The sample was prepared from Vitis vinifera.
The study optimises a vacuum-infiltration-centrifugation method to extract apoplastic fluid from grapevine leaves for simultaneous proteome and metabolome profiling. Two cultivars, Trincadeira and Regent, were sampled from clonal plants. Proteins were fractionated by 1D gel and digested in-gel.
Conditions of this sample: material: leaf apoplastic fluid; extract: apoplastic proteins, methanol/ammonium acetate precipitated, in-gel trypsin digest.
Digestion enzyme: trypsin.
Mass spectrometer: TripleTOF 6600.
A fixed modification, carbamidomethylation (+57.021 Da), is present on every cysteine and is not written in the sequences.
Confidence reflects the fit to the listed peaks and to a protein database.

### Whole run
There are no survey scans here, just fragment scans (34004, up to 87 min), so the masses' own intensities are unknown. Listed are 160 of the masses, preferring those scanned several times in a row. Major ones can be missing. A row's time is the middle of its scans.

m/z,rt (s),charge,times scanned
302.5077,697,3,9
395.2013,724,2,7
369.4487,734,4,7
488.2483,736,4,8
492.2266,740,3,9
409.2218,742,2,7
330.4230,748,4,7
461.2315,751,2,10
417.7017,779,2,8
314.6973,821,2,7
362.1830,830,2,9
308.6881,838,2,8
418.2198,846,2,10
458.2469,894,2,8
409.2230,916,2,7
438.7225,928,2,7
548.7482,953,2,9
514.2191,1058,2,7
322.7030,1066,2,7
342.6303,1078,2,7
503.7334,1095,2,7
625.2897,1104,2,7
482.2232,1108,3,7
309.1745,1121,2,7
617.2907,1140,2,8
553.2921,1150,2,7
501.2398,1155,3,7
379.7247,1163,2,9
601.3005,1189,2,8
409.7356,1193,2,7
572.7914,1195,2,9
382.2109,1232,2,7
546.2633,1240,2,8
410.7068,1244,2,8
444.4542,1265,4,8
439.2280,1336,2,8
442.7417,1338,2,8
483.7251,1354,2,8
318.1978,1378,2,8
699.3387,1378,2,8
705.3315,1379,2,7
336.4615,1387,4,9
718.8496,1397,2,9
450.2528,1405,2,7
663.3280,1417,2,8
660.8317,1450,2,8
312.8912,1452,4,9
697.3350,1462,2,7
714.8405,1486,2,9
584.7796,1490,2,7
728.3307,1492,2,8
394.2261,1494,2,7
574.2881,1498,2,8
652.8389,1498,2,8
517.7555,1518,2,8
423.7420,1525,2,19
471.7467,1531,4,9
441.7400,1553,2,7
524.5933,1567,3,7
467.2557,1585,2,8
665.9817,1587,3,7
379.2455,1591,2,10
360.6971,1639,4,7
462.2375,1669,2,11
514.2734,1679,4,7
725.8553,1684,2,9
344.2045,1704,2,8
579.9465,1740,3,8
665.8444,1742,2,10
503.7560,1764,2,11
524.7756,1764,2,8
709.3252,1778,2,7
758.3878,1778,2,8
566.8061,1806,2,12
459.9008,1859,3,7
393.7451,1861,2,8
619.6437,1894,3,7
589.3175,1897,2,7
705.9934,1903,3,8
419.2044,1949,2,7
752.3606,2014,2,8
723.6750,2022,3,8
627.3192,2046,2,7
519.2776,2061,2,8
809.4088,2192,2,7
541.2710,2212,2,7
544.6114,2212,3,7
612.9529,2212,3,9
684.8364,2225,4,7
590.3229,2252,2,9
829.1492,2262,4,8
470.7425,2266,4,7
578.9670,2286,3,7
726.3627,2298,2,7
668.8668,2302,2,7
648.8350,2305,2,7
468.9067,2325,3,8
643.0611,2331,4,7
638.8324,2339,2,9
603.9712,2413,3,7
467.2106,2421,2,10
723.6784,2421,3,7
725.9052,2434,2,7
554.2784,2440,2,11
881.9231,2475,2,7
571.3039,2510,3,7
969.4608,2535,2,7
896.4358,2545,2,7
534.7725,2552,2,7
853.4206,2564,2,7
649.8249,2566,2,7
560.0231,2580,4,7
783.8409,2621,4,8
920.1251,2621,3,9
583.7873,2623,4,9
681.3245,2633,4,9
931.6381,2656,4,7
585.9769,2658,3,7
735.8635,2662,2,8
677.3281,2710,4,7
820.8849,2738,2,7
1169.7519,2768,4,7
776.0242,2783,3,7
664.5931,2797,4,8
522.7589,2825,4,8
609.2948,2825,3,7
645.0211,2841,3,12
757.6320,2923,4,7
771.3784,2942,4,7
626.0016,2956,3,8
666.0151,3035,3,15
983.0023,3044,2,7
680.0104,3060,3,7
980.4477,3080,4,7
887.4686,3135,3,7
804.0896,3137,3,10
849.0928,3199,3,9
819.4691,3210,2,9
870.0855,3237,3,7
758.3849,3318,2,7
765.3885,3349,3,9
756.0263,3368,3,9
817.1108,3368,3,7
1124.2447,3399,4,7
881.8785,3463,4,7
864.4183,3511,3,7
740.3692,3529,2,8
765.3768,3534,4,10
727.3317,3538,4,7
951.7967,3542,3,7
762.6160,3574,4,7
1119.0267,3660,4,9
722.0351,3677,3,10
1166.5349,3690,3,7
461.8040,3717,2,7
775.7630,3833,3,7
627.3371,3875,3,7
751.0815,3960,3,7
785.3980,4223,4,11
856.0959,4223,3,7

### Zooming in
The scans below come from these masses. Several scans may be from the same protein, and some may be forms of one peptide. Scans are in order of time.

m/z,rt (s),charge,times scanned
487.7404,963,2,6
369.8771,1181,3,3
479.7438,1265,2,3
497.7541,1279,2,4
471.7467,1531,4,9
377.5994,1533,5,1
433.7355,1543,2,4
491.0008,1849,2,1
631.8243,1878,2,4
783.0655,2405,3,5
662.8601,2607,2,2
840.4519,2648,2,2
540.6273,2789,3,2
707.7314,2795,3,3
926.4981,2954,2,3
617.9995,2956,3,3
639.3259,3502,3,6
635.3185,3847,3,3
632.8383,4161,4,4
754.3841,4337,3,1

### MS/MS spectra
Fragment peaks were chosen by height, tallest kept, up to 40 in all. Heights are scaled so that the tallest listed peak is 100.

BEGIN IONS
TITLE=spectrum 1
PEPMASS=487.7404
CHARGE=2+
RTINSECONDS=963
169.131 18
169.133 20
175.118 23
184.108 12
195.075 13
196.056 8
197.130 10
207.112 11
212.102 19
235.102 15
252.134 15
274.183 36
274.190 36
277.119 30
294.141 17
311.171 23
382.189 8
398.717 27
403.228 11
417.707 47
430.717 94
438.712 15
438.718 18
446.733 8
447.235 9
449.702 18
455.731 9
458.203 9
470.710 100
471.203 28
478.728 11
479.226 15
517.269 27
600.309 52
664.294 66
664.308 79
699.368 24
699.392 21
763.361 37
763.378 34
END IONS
ID: NPVM[Oxidation]NEVR
Chance of being right: 99%
From: Dirigent protein (GEK1_1, A0A438JYV0)
Ions assigned: 430.717 = y7++ | 664.308 = y5 | 600.309 = y5-CH4SO | 274.190 = y2 | 763.378 = y6 | 517.269 = y4 | 398.717 = y7-CH4SO++ | 699.368 = y6-CH4SO | 175.118 = y1 | 311.171 = b3 | 169.133 = internal PV-CO | 212.102 = b2 | 294.141 = b3-NH3 | 479.226 = precursor-NH3++ | 195.075 = b2-NH3 | 184.108 = a2 | 403.228 = y3 | 478.728 = precursor-H2O++ | 197.130 = internal PV | 455.731 = precursor-CH4SO++ | 458.203 = b4 | 382.189 = y6++

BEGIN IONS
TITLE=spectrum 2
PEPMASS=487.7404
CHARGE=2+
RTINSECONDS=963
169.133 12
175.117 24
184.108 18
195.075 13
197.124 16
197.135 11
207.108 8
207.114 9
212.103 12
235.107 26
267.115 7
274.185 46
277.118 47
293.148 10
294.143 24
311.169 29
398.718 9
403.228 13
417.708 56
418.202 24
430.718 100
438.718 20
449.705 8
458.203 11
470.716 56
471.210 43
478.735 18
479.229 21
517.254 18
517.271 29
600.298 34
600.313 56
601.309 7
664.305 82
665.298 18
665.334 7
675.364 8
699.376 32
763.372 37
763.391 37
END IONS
The same precursor as scan 1 and at about the same time. Recurring here: scan 1's b4, y1, y2, y3, y4, y5, y6 and y7++.
ID: NPVM[Oxidation]NEVR
Chance of being right: 99%
From: Dirigent protein (GEK1_1, A0A438JYV0)
Ions assigned: 430.718 = y7++ | 664.305 = y5 | 600.313 = y5-CH4SO | 274.185 = y2 | 763.372 = y6 | 699.376 = y6-CH4SO | 517.271 = y4 | 311.169 = b3 | 175.117 = y1 | 294.143 = b3-NH3 | 479.229 = precursor-NH3++ | 184.108 = a2 | 478.735 = precursor-H2O++ | 665.298 = y5 isotope | 197.124 = internal PV | 195.075 = b2-NH3 | 403.228 = y3 | 169.133 = internal PV-CO | 212.103 = b2 | 458.203 = b4 | 398.718 = y7-CH4SO++ | 601.309 = y5-CH4SO isotope

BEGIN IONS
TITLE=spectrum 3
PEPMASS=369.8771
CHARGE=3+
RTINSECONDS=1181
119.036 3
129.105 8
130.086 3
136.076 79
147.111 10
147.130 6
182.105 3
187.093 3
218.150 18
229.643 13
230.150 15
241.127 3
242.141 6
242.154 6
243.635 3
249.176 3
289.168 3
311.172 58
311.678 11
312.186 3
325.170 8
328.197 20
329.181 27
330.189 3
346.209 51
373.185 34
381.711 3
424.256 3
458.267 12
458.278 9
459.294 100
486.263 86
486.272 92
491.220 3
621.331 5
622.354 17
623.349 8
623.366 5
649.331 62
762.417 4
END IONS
ID: TRDLYIQAK
Chance of being right: 99%
From: GDSL esterase/lipase (VitviT2T_022369, A0ABY9DC37)
Ions assigned: 459.294 = y4 | 486.263 = b4 | 136.076 = imm Y | 649.331 = b5 | 346.209 = y3 | 373.185 = b3 | 329.181 = y3-NH3 | 328.197 = y3-H2O | 218.150 = y2 | 622.354 = y5 | 230.150 = y4++ | 458.267 = a4 | 311.678 = y5++ | 147.111 = y1 | 129.105 = y1-H2O | 325.170 = b5++ | 623.349 = y5 isotope | 242.154 = internal IQ | 623.366 = y5 isotope | 621.331 = a5 | 762.417 = b6 | 130.086 = y1-NH3 | 187.093 = b3++ | 241.127 = b2-NH3 | 243.635 = b4++ | 330.189 = y3-NH3 isotope | 381.711 = b6++

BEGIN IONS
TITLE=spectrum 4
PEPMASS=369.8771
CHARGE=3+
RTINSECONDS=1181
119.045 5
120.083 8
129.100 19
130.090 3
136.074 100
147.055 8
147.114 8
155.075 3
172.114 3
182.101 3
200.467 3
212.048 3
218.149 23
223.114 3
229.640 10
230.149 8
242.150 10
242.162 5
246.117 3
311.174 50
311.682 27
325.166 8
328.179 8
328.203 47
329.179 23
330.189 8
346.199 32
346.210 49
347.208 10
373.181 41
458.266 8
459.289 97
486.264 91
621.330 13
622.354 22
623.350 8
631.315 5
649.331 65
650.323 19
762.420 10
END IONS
The same precursor as scan 3 and at about the same time. Recurring here: that scan's b6, y1, y2, y3, y4, y4++, y5 and y5++.
ID: TRDLYIQAK
Chance of being right: 99%
From: GDSL esterase/lipase (VitviT2T_022369, A0ABY9DC37)
Ions assigned: 136.074 = imm Y | 459.289 = y4 | 486.264 = b4 | 649.331 = b5 | 346.210 = y3 | 373.181 = b3 | 311.682 = y5++ | 329.179 = y3-NH3 | 218.149 = y2 | 622.354 = y5 | 650.323 = b5 isotope | 129.100 = y1-H2O | 621.330 = a5 | 242.150 = internal IQ | 347.208 = y3 isotope | 762.420 = b6 | 147.114 = y1 | 230.149 = y4++ | 325.166 = b5++ | 458.266 = a4 | 623.350 = y5 isotope | 631.315 = b5-H2O | 130.090 = y1-NH3

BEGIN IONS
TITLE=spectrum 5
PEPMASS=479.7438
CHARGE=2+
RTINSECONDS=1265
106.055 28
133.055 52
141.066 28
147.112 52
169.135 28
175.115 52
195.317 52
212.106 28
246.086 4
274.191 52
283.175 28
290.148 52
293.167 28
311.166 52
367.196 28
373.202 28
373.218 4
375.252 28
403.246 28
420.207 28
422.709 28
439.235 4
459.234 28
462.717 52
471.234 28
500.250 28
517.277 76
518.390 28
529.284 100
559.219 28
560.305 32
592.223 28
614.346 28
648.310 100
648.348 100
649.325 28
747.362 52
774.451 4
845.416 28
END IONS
Compared with scan 1, the neutral mass is about 15.99 Da lighter. Recurring here: scan 1's b2, b3, y1, y2 and y4. Moved by the same mass: that scan's y5 to 648.310.
ID: NPVMNEVR
Chance of being right: 99%
From: Dirigent protein (GEK1_1, A0A438JYV0)
Ions assigned: 648.310 = y5 | 517.277 = y4 | 175.115 = y1 | 274.191 = y2 | 311.166 = b3 | 747.362 = y6 | 212.106 = b2 | 283.175 = a3 | 293.167 = b3-H2O | 403.246 = y3 | 422.709 = y7++ | 471.234 = precursor-NH3++ | 500.250 = y4-NH3

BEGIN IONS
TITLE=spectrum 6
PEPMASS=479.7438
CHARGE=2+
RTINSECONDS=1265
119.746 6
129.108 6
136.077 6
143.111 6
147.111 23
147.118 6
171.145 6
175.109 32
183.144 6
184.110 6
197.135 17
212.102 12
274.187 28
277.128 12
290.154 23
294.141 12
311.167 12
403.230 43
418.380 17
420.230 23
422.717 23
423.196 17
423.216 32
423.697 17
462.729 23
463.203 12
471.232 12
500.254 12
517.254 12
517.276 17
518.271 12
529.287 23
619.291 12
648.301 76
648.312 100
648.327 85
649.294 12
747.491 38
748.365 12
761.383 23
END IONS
The same precursor as scan 5 and at about the same time. The peaks in common include scan 5's b2, b3, y2, y4, y5 and y7++.
ID: NPVMNEVR
Chance of being right: 99%
From: Dirigent protein (GEK1_1, A0A438JYV0)
Ions assigned: 648.312 = y5 | 403.230 = y3 | 274.187 = y2 | 422.717 = y7++ | 517.276 = y4 | 212.102 = b2 | 294.141 = b3-NH3 | 311.167 = b3 | 471.232 = precursor-NH3++ | 518.271 = y4 isotope | 184.110 = a2

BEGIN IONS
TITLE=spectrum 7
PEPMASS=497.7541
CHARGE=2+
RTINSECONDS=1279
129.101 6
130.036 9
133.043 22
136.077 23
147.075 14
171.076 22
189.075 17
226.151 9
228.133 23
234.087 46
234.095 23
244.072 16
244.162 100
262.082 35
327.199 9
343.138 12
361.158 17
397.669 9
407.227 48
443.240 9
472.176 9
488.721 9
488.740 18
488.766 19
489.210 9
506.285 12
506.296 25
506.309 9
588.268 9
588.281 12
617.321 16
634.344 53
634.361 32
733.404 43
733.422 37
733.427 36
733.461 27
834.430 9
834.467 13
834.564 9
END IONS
ID: CTVQVYPK
Chance of being right: 99%
From: L-ascorbate oxidase-like (VIT_10s0116g01610, E0CVR9)
Ions assigned: 244.162 = y2 | 407.227 = y3 | 234.087 = a2 | 733.427 = y6 | 262.082 = b2 | 634.361 = y5 | 506.296 = y4 | 228.133 = internal VQ | 136.077 = imm Y | 133.043 = a1 | 488.740 = precursor-H2O++ | 361.158 = b3 | 244.072 = b2-H2O | 617.321 = y5-NH3 | 834.467 = y7 | 343.138 = b3-H2O | 588.281 = b5 | 226.151 = y2-H2O | 327.199 = internal VQV | 472.176 = b4-NH3 | 489.210 = b4 | 129.101 = y1-H2O

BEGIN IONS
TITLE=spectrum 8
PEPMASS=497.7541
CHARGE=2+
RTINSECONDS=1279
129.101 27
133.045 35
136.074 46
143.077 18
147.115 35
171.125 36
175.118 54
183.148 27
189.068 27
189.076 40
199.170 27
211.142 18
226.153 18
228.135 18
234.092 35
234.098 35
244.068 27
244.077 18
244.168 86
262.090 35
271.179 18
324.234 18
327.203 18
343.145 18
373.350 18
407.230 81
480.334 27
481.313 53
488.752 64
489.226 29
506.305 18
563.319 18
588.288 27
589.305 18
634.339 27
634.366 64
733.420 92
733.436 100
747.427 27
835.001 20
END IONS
The same precursor as scan 7 and at about the same time. Shared peaks include that scan's b5, y2, y3, y4, y5 and y6.
ID: CTVQVYPK
Chance of being right: 99%
From: L-ascorbate oxidase-like (VIT_10s0116g01610, E0CVR9)
Ions assigned: 733.420 = y6 | 244.168 = y2 | 407.230 = y3 | 488.752 = precursor-H2O++ | 634.366 = y5 | 136.074 = imm Y | 133.045 = a1 | 147.115 = y1 | 234.092 = a2 | 262.090 = b2 | 489.226 = b4 | 129.101 = y1-H2O | 588.288 = b5 | 226.153 = y2-H2O | 228.135 = internal VQ | 244.077 = b2-H2O | 327.203 = internal VQV | 343.145 = b3-H2O | 506.305 = y4

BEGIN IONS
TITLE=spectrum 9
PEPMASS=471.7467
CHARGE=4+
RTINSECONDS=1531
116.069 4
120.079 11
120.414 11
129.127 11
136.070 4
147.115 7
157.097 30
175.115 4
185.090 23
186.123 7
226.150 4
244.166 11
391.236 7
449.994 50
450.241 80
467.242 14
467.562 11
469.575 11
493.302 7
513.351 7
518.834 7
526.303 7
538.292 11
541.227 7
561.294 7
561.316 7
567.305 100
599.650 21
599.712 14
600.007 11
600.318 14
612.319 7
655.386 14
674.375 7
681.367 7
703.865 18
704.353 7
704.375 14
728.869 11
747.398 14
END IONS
ID: SPSDRDKLPRPEDFPK
Chance of being right: 90%
From: GDSL esterase/lipase (VitviT2T_022369, A0ABY9DC37)
Ions assigned: 567.305 = y14+++ | 450.241 = b8++ | 449.994 = y15++++ | 157.097 = a2 | 185.090 = b2 | 599.650 = y15+++ | 467.242 = precursor-H2O++++ | 747.398 = b13++ | 120.079 = imm F | 244.166 = y2 | 538.292 = y13+++ | 147.115 = y1 | 391.236 = y3 | 681.367 = b12-NH3++

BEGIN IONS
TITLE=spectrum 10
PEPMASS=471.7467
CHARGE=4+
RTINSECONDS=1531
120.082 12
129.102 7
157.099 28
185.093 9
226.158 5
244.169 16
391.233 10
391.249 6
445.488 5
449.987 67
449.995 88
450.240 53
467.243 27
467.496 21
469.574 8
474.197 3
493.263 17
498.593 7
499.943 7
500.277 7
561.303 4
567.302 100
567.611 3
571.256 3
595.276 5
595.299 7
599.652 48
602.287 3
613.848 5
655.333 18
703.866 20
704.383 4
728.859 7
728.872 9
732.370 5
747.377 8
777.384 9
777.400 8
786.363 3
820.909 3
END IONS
The same precursor as scan 9 and at about the same time. Shared peaks include that scan's b2, b8++, y2, y3, y14+++, y15+++ and y15++++.
ID: SPSDRDKLPRPEDFPK
Chance of being right: 99%
From: GDSL esterase/lipase (VitviT2T_022369, A0ABY9DC37)
Ions assigned: 567.302 = y14+++ | 449.995 = y15++++ | 450.240 = b8++ | 599.652 = y15+++ | 157.099 = a2 | 467.243 = precursor-H2O++++ | 467.496 = precursor-NH3++++ | 493.263 = y8++ | 244.169 = y2 | 120.082 = imm F | 391.233 = y3 | 185.093 = b2 | 747.377 = b13++ | 500.277 = y12+++ isotope | 129.102 = y1-H2O | 498.593 = b13+++ | 499.943 = y12+++ | 226.158 = y2-H2O | 613.848 = y10++ | 732.370 = y6 | 571.256 = internal PSDRD | 786.363 = b7 | 820.909 = b14++ | 474.197 = internal SDRD

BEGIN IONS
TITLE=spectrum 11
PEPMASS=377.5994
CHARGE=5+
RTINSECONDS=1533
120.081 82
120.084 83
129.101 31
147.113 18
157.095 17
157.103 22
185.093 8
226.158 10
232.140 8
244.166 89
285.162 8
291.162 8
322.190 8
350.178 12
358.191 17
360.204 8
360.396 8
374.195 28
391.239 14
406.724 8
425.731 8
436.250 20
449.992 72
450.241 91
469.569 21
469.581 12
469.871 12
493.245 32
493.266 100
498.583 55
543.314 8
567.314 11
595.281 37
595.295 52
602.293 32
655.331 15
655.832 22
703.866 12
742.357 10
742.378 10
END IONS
The same neutral mass as scan 9, in a different charge state and at about the same time. Recurring here: that scan's b2, b8++, y1, y2, y3 and y14+++.
ID: SPSDRDKLPRPEDFPK
Chance of being right: 90%
From: GDSL esterase/lipase (VitviT2T_022369, A0ABY9DC37)
Ions assigned: 493.266 = y8++ | 450.241 = b8++ | 244.166 = y2 | 120.081 = imm F | 498.583 = b13+++ | 595.295 = internal PRPED | 129.101 = y1-H2O | 374.195 = precursor-NH3^5 | 147.113 = y1 | 157.095 = a2 | 391.239 = y3 | 567.314 = y14+++ | 742.357 = internal PRPEDF | 226.158 = y2-H2O | 185.093 = b2

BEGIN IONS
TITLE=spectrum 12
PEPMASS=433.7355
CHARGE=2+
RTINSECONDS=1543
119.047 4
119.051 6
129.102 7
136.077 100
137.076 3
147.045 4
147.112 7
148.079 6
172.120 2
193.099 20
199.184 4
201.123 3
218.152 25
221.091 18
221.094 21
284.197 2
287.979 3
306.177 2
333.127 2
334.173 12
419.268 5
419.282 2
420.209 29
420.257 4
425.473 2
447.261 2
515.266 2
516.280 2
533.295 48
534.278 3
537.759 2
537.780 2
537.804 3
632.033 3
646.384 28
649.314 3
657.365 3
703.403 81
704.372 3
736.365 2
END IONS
ID: YGLISDAK
Chance of being right: 99%
From: GDSL esterase/lipase (VitviT2T_022369, A0ABY9DC37)
Ions assigned: 136.077 = imm Y | 703.403 = y7 | 533.295 = y5 | 420.209 = y4 | 646.384 = y6 | 218.152 = y2 | 193.099 = a2 | 221.091 = b2 | 334.173 = b3 | 129.102 = y1-H2O | 147.112 = y1 | 419.268 = a4 | 201.123 = y2-NH3 | 534.278 = b5 | 649.314 = b6 | 284.197 = internal GLI | 306.177 = a3 | 447.261 = b4 | 515.266 = y5-H2O | 516.280 = b5-H2O

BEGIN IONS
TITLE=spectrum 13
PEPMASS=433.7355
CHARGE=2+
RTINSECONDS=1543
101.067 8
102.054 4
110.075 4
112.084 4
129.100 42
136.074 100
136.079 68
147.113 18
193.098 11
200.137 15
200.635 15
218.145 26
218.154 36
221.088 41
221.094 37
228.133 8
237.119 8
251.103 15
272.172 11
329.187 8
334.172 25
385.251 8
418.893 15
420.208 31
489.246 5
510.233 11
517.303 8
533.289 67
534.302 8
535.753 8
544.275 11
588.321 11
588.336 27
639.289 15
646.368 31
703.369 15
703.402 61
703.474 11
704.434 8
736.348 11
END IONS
Same precursor as scan 12 and at about the same time. Recurring here: that scan's b2, b3, y1, y2, y4, y5, y6 and y7.
ID: YGLISDAK
Chance of being right: 99%
From: GDSL esterase/lipase (VitviT2T_022369, A0ABY9DC37)
Ions assigned: 136.074 = imm Y | 533.289 = y5 | 703.402 = y7 | 129.100 = y1-H2O | 221.094 = b2 | 218.154 = y2 | 420.208 = y4 | 646.368 = y6 | 334.172 = b3 | 147.113 = y1 | 200.137 = y2-H2O | 193.098 = a2 | 534.302 = b5

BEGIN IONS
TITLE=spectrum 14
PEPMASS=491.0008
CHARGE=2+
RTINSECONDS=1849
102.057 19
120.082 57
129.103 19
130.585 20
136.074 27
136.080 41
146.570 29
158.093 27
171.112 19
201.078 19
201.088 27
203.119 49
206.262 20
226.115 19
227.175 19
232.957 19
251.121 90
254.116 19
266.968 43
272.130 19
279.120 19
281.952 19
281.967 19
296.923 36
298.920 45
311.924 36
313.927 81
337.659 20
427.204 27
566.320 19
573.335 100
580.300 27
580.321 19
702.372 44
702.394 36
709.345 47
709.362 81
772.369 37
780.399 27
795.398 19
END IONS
ID: no peptide assigned

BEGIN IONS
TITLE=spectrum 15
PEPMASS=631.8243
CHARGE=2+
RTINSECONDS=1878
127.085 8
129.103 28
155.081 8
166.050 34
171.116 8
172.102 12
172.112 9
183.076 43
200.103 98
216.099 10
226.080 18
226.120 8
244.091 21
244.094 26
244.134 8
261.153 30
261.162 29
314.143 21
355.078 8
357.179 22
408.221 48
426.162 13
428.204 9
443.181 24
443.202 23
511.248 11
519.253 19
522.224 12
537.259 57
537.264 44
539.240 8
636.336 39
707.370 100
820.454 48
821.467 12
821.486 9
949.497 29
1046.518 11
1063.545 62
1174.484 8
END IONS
ID: AQNEIAVEFNK
Chance of being right: 99%
From: GDSL esterase/lipase (VitviT2T_022369, A0ABY9DC37)
Ions assigned: 707.370 = y6 | 200.103 = b2 | 1063.545 = y9 | 820.454 = y7 | 408.221 = y3 | 537.264 = y4 | 183.076 = b2-NH3 | 636.336 = y5 | 261.153 = y2 | 949.497 = y8 | 129.103 = y1-H2O | 443.181 = b4 | 357.179 = internal NEI | 244.091 = internal NE | 314.143 = b3 | 519.253 = y4-H2O | 226.080 = internal NE-H2O | 426.162 = b4-NH3 | 821.467 = y7 isotope | 1046.518 = y9-NH3 | 216.099 = internal NE-CO | 172.112 = a2 | 244.134 = y2-NH3 | 171.116 = internal AV | 539.240 = b5-NH3

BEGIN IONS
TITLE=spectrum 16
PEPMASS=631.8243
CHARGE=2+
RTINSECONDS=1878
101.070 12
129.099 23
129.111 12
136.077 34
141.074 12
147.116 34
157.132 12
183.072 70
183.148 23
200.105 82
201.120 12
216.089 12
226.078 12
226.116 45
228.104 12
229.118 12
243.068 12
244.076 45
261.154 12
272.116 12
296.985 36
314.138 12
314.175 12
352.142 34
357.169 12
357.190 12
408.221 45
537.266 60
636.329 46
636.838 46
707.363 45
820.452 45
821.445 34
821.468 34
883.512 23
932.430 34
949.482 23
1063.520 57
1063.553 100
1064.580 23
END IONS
The same precursor as scan 15 and at about the same time. Shared peaks include scan 15's y2, y3, y4, y5, y6, y7, y8 and y9.
ID: AQNEIAVEFNK
Chance of being right: 99%
From: GDSL esterase/lipase (VitviT2T_022369, A0ABY9DC37)
Ions assigned: 1063.553 = y9 | 200.105 = b2 | 183.072 = b2-NH3 | 537.266 = y4 | 636.329 = y5 | 408.221 = y3 | 707.363 = y6 | 820.452 = y7 | 147.116 = y1 | 821.445 = y7 isotope | 821.468 = y7 isotope | 932.430 = y8-NH3 | 129.099 = y1-H2O | 949.482 = y8 | 101.070 = imm Q | 201.120 = internal VE-CO | 229.118 = internal VE | 261.154 = y2 | 314.138 = b3 | 314.175 = internal EIA | 357.169 = internal NEI

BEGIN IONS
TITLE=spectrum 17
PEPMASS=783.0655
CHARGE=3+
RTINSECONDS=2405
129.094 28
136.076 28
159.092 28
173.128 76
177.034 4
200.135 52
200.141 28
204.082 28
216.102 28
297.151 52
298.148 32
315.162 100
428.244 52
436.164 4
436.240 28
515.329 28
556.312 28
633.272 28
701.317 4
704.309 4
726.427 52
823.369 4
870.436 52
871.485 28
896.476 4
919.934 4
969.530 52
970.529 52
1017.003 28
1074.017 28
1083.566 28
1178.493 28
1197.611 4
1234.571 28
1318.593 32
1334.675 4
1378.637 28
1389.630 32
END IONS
ID: VTNIQFYM[Oxidation]HDIVSGPNPTAVK
Chance of being right: 99%
From: Dirigent protein (GEK1_1, A0A438JYV0)
Ions assigned: 315.162 = b3 | 173.128 = a2 | 297.151 = b3-H2O | 428.244 = b4 | 726.427 = y7 | 870.436 = y9 | 969.530 = y10 | 970.529 = y10 isotope | 298.148 = b3-NH3 | 136.076 = imm Y | 515.329 = y5 | 556.312 = b5 | 633.272 = b10++ | 1017.003 = y18++ | 1074.017 = y19++ | 1378.637 = b11 | 896.476 = y16++ | 1197.611 = y12 | 1334.675 = y13

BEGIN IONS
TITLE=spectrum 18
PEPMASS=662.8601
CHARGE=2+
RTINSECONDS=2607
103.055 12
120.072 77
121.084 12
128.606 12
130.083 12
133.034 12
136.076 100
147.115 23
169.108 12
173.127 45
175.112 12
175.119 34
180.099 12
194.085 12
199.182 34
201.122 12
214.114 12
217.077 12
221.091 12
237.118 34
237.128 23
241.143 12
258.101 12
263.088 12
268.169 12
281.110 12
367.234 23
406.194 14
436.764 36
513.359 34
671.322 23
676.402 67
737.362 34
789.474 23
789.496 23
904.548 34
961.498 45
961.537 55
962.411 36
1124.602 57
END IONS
ID: VTYGDIYPLGVK
Chance of being right: 99%
From: L-ascorbate oxidase-like (VIT_10s0116g01610, E0CVR9)
Ions assigned: 136.076 = imm Y | 676.402 = y6 | 1124.602 = y10 | 961.537 = y9 | 173.127 = a2 | 513.359 = y5 | 904.548 = y8 | 147.115 = y1 | 367.234 = internal PLGV | 789.496 = y7 | 130.083 = y1-NH3 | 201.122 = b2 | 221.091 = internal YG | 268.169 = internal PLG

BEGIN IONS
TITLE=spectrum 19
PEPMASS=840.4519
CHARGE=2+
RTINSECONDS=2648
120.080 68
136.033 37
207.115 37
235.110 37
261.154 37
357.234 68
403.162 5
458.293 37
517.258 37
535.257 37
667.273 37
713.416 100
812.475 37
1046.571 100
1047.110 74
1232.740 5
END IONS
ID: YAVNSVSFVPASTPLK
Chance of being right: 90%
From: L-ascorbate oxidase-like (VIT_10s0116g01610, E0CVR9)
Ions assigned: 713.416 = y7 | 1046.571 = y10 | 120.080 = imm F | 357.234 = y3 | 207.115 = a2 | 235.110 = b2 | 458.293 = y4 | 517.258 = b5-H2O | 535.257 = b5 | 812.475 = y8

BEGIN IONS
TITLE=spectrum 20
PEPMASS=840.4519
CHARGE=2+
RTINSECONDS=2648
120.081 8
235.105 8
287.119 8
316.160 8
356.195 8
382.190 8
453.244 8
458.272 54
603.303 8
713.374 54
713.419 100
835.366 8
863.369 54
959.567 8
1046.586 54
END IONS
Same precursor as scan 19 and at about the same time. Recurring here: that scan's b2, y7 and y10.
ID: YAVNSVSFVPASTPLK
Chance of being right: 90%
From: L-ascorbate oxidase-like (VIT_10s0116g01610, E0CVR9)
Ions assigned: 713.419 = y7 | 1046.586 = y10 | 120.081 = imm F | 235.105 = b2 | 316.160 = b3-H2O | 959.567 = y9

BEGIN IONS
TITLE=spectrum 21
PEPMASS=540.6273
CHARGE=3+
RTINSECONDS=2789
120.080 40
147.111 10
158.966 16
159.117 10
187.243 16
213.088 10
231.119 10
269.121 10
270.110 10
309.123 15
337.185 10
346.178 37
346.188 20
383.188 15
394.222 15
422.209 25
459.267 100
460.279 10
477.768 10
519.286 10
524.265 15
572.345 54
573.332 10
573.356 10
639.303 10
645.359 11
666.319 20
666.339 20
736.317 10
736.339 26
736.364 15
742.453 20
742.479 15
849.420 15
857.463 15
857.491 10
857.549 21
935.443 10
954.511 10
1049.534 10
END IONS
ID: GHNLPFPDGLLINGR
Chance of being right: 99%
From: L-ascorbate oxidase-like (VIT_10s0116g01610, E0CVR9)
Ions assigned: 459.267 = y4 | 572.345 = y5 | 120.080 = imm F | 422.209 = b4 | 346.188 = y3 | 666.339 = b6 | 742.453 = y7 | 309.123 = b3 | 383.188 = internal PDGL | 394.222 = a4 | 213.088 = internal PD | 270.110 = internal PDG | 460.279 = y4 isotope | 477.768 = y9++ | 519.286 = b5 | 573.356 = y5 isotope | 857.491 = y8 | 935.443 = b9 | 954.511 = y9

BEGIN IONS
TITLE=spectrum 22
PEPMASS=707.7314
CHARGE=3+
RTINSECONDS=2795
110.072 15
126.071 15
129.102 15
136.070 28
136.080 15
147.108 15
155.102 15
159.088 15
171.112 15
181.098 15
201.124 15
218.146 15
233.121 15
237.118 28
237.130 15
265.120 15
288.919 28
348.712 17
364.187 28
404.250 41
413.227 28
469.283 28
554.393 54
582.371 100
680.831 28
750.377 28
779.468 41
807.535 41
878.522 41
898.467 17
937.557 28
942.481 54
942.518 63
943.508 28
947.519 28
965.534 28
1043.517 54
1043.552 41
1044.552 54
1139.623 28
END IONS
ID: LRAQLPQASITYVDLYAAK
Chance of being right: 99%
From: GDSL esterase/lipase (VitviT2T_022369, A0ABY9DC37)
Ions assigned: 582.371 = b5 | 942.481 = y8 | 404.250 = b7++ | 878.522 = b8 | 1043.552 = y9 | 364.187 = internal TYV | 469.283 = b4 | 937.557 = a9 | 943.508 = b17-H2O++ | 947.519 = b9-H2O | 965.534 = b9 | 1139.623 = y10-NH3 | 129.102 = y1-H2O | 147.108 = y1 | 171.112 = b3++ | 201.124 = y2-NH3 | 218.146 = y2

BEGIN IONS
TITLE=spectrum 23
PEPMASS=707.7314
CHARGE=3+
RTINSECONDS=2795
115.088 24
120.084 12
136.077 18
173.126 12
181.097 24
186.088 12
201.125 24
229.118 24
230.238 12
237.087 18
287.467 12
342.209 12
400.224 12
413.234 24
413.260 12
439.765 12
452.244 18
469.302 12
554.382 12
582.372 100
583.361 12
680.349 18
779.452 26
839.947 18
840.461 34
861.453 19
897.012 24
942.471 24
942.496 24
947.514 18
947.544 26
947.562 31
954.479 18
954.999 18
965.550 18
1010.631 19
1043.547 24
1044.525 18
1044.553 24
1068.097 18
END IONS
Same precursor as scan 22 and at about the same time. The peaks in common include scan 22's b5, b9, y8 and y9.
ID: LRAQLPQASITYVDLYAAK
Chance of being right: 99%
From: GDSL esterase/lipase (VitviT2T_022369, A0ABY9DC37)
Ions assigned: 582.372 = b5 | 947.544 = b9-H2O | 779.452 = y7 | 201.125 = y2-NH3 | 942.496 = y8 | 1043.547 = y9 | 1044.553 = y9 isotope | 136.077 = imm Y | 452.244 = y4 | 680.349 = y6 | 965.550 = b9 | 400.224 = internal QASI | 439.765 = b8++ | 469.302 = b4 | 554.382 = a5

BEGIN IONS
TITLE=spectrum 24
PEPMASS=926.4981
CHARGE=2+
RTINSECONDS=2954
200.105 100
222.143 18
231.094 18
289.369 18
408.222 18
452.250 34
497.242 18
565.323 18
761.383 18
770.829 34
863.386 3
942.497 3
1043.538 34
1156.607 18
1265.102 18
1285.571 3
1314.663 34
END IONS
Relative to scan 23, the neutral mass is about 269.19 Da lighter. The peaks in common include that scan's y4, y8 and y9. Moved by the same mass: that scan's b4 to 200.105 (b2 here).
ID: AQLPQASITYVDLYAAK
Chance of being right: 90%
From: GDSL esterase/lipase (VitviT2T_022369, A0ABY9DC37)
Ions assigned: 200.105 = b2 | 452.250 = y4 | 1043.538 = y9 | 1314.663 = y12 | 565.323 = y5 | 761.383 = y14-H2O++ | 1156.607 = y10 | 942.497 = y8

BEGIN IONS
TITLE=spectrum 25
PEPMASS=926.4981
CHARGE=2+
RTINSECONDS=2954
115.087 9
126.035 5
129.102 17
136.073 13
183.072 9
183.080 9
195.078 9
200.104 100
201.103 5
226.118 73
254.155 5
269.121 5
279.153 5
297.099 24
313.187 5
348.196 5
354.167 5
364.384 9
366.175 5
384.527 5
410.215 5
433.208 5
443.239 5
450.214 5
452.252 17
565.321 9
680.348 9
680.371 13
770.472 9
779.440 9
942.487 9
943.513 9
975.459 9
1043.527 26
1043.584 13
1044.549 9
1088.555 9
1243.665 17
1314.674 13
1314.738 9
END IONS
Same precursor as scan 24 and at about the same time. The peaks in common include that scan's b2, y4, y5, y8, y9 and y12.
ID: AQLPQASITYVDLYAAK
Chance of being right: 99%
From: GDSL esterase/lipase (VitviT2T_022369, A0ABY9DC37)
Ions assigned: 200.104 = b2 | 226.118 = internal PQ | 1043.527 = y9 | 129.102 = y1-H2O | 452.252 = y4 | 1243.665 = y11 | 136.073 = imm Y | 680.371 = y6 | 1314.674 = y12 | 183.080 = b2-NH3 | 565.321 = y5 | 779.440 = y7 | 942.487 = y8 | 201.103 = b2 isotope | 313.187 = b3 | 348.196 = internal LYA

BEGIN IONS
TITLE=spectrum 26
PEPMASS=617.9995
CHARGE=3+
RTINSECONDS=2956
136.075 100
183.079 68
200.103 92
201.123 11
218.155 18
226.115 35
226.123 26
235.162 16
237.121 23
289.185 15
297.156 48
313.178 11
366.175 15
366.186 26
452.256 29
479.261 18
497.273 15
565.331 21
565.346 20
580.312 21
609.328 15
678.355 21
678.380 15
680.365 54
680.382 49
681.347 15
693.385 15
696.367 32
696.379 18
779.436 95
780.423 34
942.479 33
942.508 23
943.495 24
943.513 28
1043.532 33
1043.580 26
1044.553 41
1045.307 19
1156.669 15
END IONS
The same neutral mass as scan 24, at another charge and at about the same time. Recurring here: that scan's b2, y4, y5, y8 and y9.
ID: AQLPQASITYVDLYAAK
Chance of being right: 99%
From: GDSL esterase/lipase (VitviT2T_022369, A0ABY9DC37)
Ions assigned: 136.075 = imm Y | 779.436 = y7 | 200.103 = b2 | 183.079 = b2-NH3 | 680.365 = y6 | 297.156 = internal PQA | 1044.553 = y9 isotope | 226.115 = internal PQ | 942.479 = y8 | 1043.532 = y9 | 696.367 = b7 | 452.256 = y4 | 943.495 = y8 isotope | 565.331 = y5 | 678.355 = b7-H2O | 218.155 = y2 | 289.185 = y3 | 497.273 = internal PQASI | 609.328 = b6 | 1156.669 = y10 | 201.123 = y2-NH3 | 313.178 = b3

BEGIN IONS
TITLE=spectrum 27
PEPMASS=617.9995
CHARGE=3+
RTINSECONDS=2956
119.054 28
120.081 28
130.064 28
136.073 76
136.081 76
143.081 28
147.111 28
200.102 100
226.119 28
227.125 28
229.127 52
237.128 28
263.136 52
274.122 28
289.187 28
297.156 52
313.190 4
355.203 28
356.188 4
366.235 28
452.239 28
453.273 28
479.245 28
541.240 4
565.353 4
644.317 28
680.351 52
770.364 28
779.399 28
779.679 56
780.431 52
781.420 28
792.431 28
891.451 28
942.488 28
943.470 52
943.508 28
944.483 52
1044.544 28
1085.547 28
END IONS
The same precursor as scan 26 and at about the same time. Shared peaks include that scan's b2, y3, y6 and y8.
ID: AQLPQASITYVDLYAAK
Chance of being right: 99%
From: GDSL esterase/lipase (VitviT2T_022369, A0ABY9DC37)
Ions assigned: 200.102 = b2 | 136.073 = imm Y | 297.156 = internal PQA | 680.351 = y6 | 147.111 = y1 | 289.187 = y3 | 452.239 = y4 | 779.399 = y7 | 792.431 = b8-NH3 | 942.488 = y8 | 313.190 = b3 | 565.353 = y5

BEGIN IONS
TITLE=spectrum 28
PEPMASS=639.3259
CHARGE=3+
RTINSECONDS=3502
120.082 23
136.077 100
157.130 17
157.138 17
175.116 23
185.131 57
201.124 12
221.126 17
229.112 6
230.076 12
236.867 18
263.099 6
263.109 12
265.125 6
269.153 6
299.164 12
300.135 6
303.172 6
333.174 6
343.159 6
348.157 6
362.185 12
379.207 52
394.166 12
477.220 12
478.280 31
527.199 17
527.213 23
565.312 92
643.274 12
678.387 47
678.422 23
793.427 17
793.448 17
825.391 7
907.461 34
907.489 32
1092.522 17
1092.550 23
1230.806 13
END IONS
ID: ALYTFDIGQNDLSVGFR
Chance of being right: 99%
From: GDSL esterase/lipase (VitviT2T_022369, A0ABY9DC37)
Ions assigned: 136.077 = imm Y | 565.312 = y5 | 185.131 = b2 | 379.207 = y3 | 678.387 = y6 | 907.461 = y8 | 478.280 = y4 | 120.082 = imm F | 175.116 = y1 | 527.213 = internal YTFD | 1092.550 = y10 | 157.130 = a2 | 793.427 = y7 | 201.124 = internal LS | 230.076 = internal ND | 362.185 = y3-NH3 | 263.099 = internal FD | 300.135 = internal GQN | 343.159 = internal NDL

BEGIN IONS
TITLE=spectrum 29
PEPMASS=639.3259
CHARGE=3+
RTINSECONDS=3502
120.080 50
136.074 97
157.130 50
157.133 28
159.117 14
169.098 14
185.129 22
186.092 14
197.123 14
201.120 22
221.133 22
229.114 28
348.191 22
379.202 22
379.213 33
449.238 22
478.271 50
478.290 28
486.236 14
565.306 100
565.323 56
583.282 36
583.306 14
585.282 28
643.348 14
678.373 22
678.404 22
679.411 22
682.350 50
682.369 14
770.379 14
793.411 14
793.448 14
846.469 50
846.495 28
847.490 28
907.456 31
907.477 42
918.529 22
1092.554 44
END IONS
The same precursor as scan 28 and at about the same time. Recurring here: that scan's b2, y3, y4, y5, y7, y8 and y10.
ID: ALYTFDIGQNDLSVGFR
Chance of being right: 99%
From: GDSL esterase/lipase (VitviT2T_022369, A0ABY9DC37)
Ions assigned: 565.306 = y5 | 136.074 = imm Y | 120.080 = imm F | 478.271 = y4 | 1092.554 = y10 | 379.213 = y3 | 907.456 = y8 | 157.133 = a2 | 229.114 = internal DI | 185.129 = b2 | 201.120 = internal LS | 348.191 = b3 | 449.238 = b4 | 678.404 = y6 | 793.411 = y7

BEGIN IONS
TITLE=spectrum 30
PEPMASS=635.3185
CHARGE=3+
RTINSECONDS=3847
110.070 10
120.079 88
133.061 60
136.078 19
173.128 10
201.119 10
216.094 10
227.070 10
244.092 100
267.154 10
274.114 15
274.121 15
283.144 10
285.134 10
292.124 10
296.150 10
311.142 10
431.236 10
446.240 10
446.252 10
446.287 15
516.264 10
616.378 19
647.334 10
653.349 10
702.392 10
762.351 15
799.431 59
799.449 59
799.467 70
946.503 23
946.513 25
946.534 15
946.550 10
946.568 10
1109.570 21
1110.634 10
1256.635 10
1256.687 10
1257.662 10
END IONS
ID: DQIGSFFYFPSLAFHK
Chance of being right: 90%
From: L-ascorbate oxidase-like (VIT_10s0116g01610, E0CVR9)
Ions assigned: 244.092 = b2 | 120.079 = imm F | 799.449 = y7 | 946.513 = y8 | 1109.570 = y9 | 136.078 = imm Y | 274.121 = internal GSF-H2O | 110.070 = imm H | 173.128 = internal SL-CO | 201.119 = internal SL | 216.094 = a2 | 227.070 = b2-NH3 | 283.144 = internal FY-CO | 285.134 = internal FH | 292.124 = internal GSF | 311.142 = internal FY | 431.236 = y3 | 702.392 = y6 | 1256.635 = y10

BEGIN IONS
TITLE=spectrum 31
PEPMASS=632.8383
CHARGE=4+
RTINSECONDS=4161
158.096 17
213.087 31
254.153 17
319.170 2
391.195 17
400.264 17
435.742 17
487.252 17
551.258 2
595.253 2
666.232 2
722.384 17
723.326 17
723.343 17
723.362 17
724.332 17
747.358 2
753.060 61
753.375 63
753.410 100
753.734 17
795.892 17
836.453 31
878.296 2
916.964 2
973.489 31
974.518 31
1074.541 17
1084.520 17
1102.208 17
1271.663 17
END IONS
ID: ASIPDIVNKFTAAVQHLYQEGAR
Chance of being right: 90%
From: GDSL esterase/lipase (VitviT2T_022369, A0ABY9DC37)
Ions assigned: 753.060 = y20+++ | 213.087 = internal PD | 836.453 = y7 | 973.489 = y8 | 158.096 = y1-NH3 | 254.153 = b3-H2O | 391.195 = internal FTAA | 487.252 = y8++ | 722.384 = y13++ | 723.343 = y6 | 795.892 = y14++ | 1084.520 = y9-NH3 | 1271.663 = y11 | 551.258 = y9++ | 916.964 = y16++

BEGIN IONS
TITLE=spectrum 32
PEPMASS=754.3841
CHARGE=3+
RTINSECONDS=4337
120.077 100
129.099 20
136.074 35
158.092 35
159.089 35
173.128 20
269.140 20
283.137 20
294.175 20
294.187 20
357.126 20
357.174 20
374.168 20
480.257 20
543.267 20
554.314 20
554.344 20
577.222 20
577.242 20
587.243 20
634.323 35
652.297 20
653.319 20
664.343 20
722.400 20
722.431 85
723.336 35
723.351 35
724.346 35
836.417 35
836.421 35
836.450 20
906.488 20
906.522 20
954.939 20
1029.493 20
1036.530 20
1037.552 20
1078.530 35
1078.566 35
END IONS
ID: IPVPFPAPSGDFTVLAGDWFK
Chance of being right: 90%
From: L-ascorbate oxidase-like (VIT_10s0116g01610, E0CVR9)
Ions assigned: 722.431 = b7 | 634.323 = y5-H2O | 723.351 = y6 | 836.421 = y7 | 1078.566 = b11 | 129.099 = y1-H2O | 294.175 = y2 | 357.174 = internal LAGD | 480.257 = y3 | 554.344 = b5 | 652.297 = y5 | 906.522 = b9 | 1036.530 = y9

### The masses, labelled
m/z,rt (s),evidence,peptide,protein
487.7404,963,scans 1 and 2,NPVM[Oxidation]NEVR,Dirigent protein (A0A438JYV0)
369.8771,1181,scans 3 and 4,TRDLYIQAK,GDSL esterase/lipase (A0ABY9DC37)
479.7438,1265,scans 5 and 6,NPVMNEVR,Dirigent protein (A0A438JYV0)
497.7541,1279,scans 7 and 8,CTVQVYPK,L-ascorbate oxidase-like (E0CVR9)
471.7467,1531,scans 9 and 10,SPSDRDKLPRPEDFPK,GDSL esterase/lipase (A0ABY9DC37)
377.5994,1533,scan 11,SPSDRDKLPRPEDFPK,GDSL esterase/lipase (A0ABY9DC37)
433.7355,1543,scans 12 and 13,YGLISDAK,GDSL esterase/lipase (A0ABY9DC37)
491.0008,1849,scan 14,unassigned,-
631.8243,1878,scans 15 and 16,AQNEIAVEFNK,GDSL esterase/lipase (A0ABY9DC37)
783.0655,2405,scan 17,VTNIQFYM[Oxidation]HDIVSGPNPTAVK,Dirigent protein (A0A438JYV0)
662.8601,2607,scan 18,VTYGDIYPLGVK,L-ascorbate oxidase-like (E0CVR9)
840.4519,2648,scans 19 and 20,YAVNSVSFVPASTPLK,L-ascorbate oxidase-like (E0CVR9)
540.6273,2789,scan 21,GHNLPFPDGLLINGR,L-ascorbate oxidase-like (E0CVR9)
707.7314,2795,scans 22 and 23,LRAQLPQASITYVDLYAAK,GDSL esterase/lipase (A0ABY9DC37)
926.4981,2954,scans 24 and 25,AQLPQASITYVDLYAAK,GDSL esterase/lipase (A0ABY9DC37)
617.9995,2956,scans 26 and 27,AQLPQASITYVDLYAAK,GDSL esterase/lipase (A0ABY9DC37)
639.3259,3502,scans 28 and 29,ALYTFDIGQNDLSVGFR,GDSL esterase/lipase (A0ABY9DC37)
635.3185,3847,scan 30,DQIGSFFYFPSLAFHK,L-ascorbate oxidase-like (E0CVR9)
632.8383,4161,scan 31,ASIPDIVNKFTAAVQHLYQEGAR,GDSL esterase/lipase (A0ABY9DC37)
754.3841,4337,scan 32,IPVPFPAPSGDFTVLAGDWFK,L-ascorbate oxidase-like (E0CVR9)

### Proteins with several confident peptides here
- Scans 1, 2, 5, 6 and 17: 2 peptides of Dirigent protein (GEK1_1, A0A438JYV0). These scans cover residues 468-488 and 569-576 of its 617 residues.
- Scans 3, 4, 9, 10, 11, 12, 13, 15, 16, 22, 23, 24, 25, 26, 27, 28, 29 and 31: 8 peptides of GDSL esterase/lipase (VitviT2T_022369, A0ABY9DC37). These scans cover residues 153-194, 202-224, 260-270 and 279-305 of its 392 residues.
- Scans 7, 8, 18, 19, 20, 21, 30 and 32: 6 peptides of L-ascorbate oxidase-like (VIT_10s0116g01610, E0CVR9). These scans cover residues 32-43, 117-132, 148-168, 181-195, 364-379 and 467-474 of its 540 residues.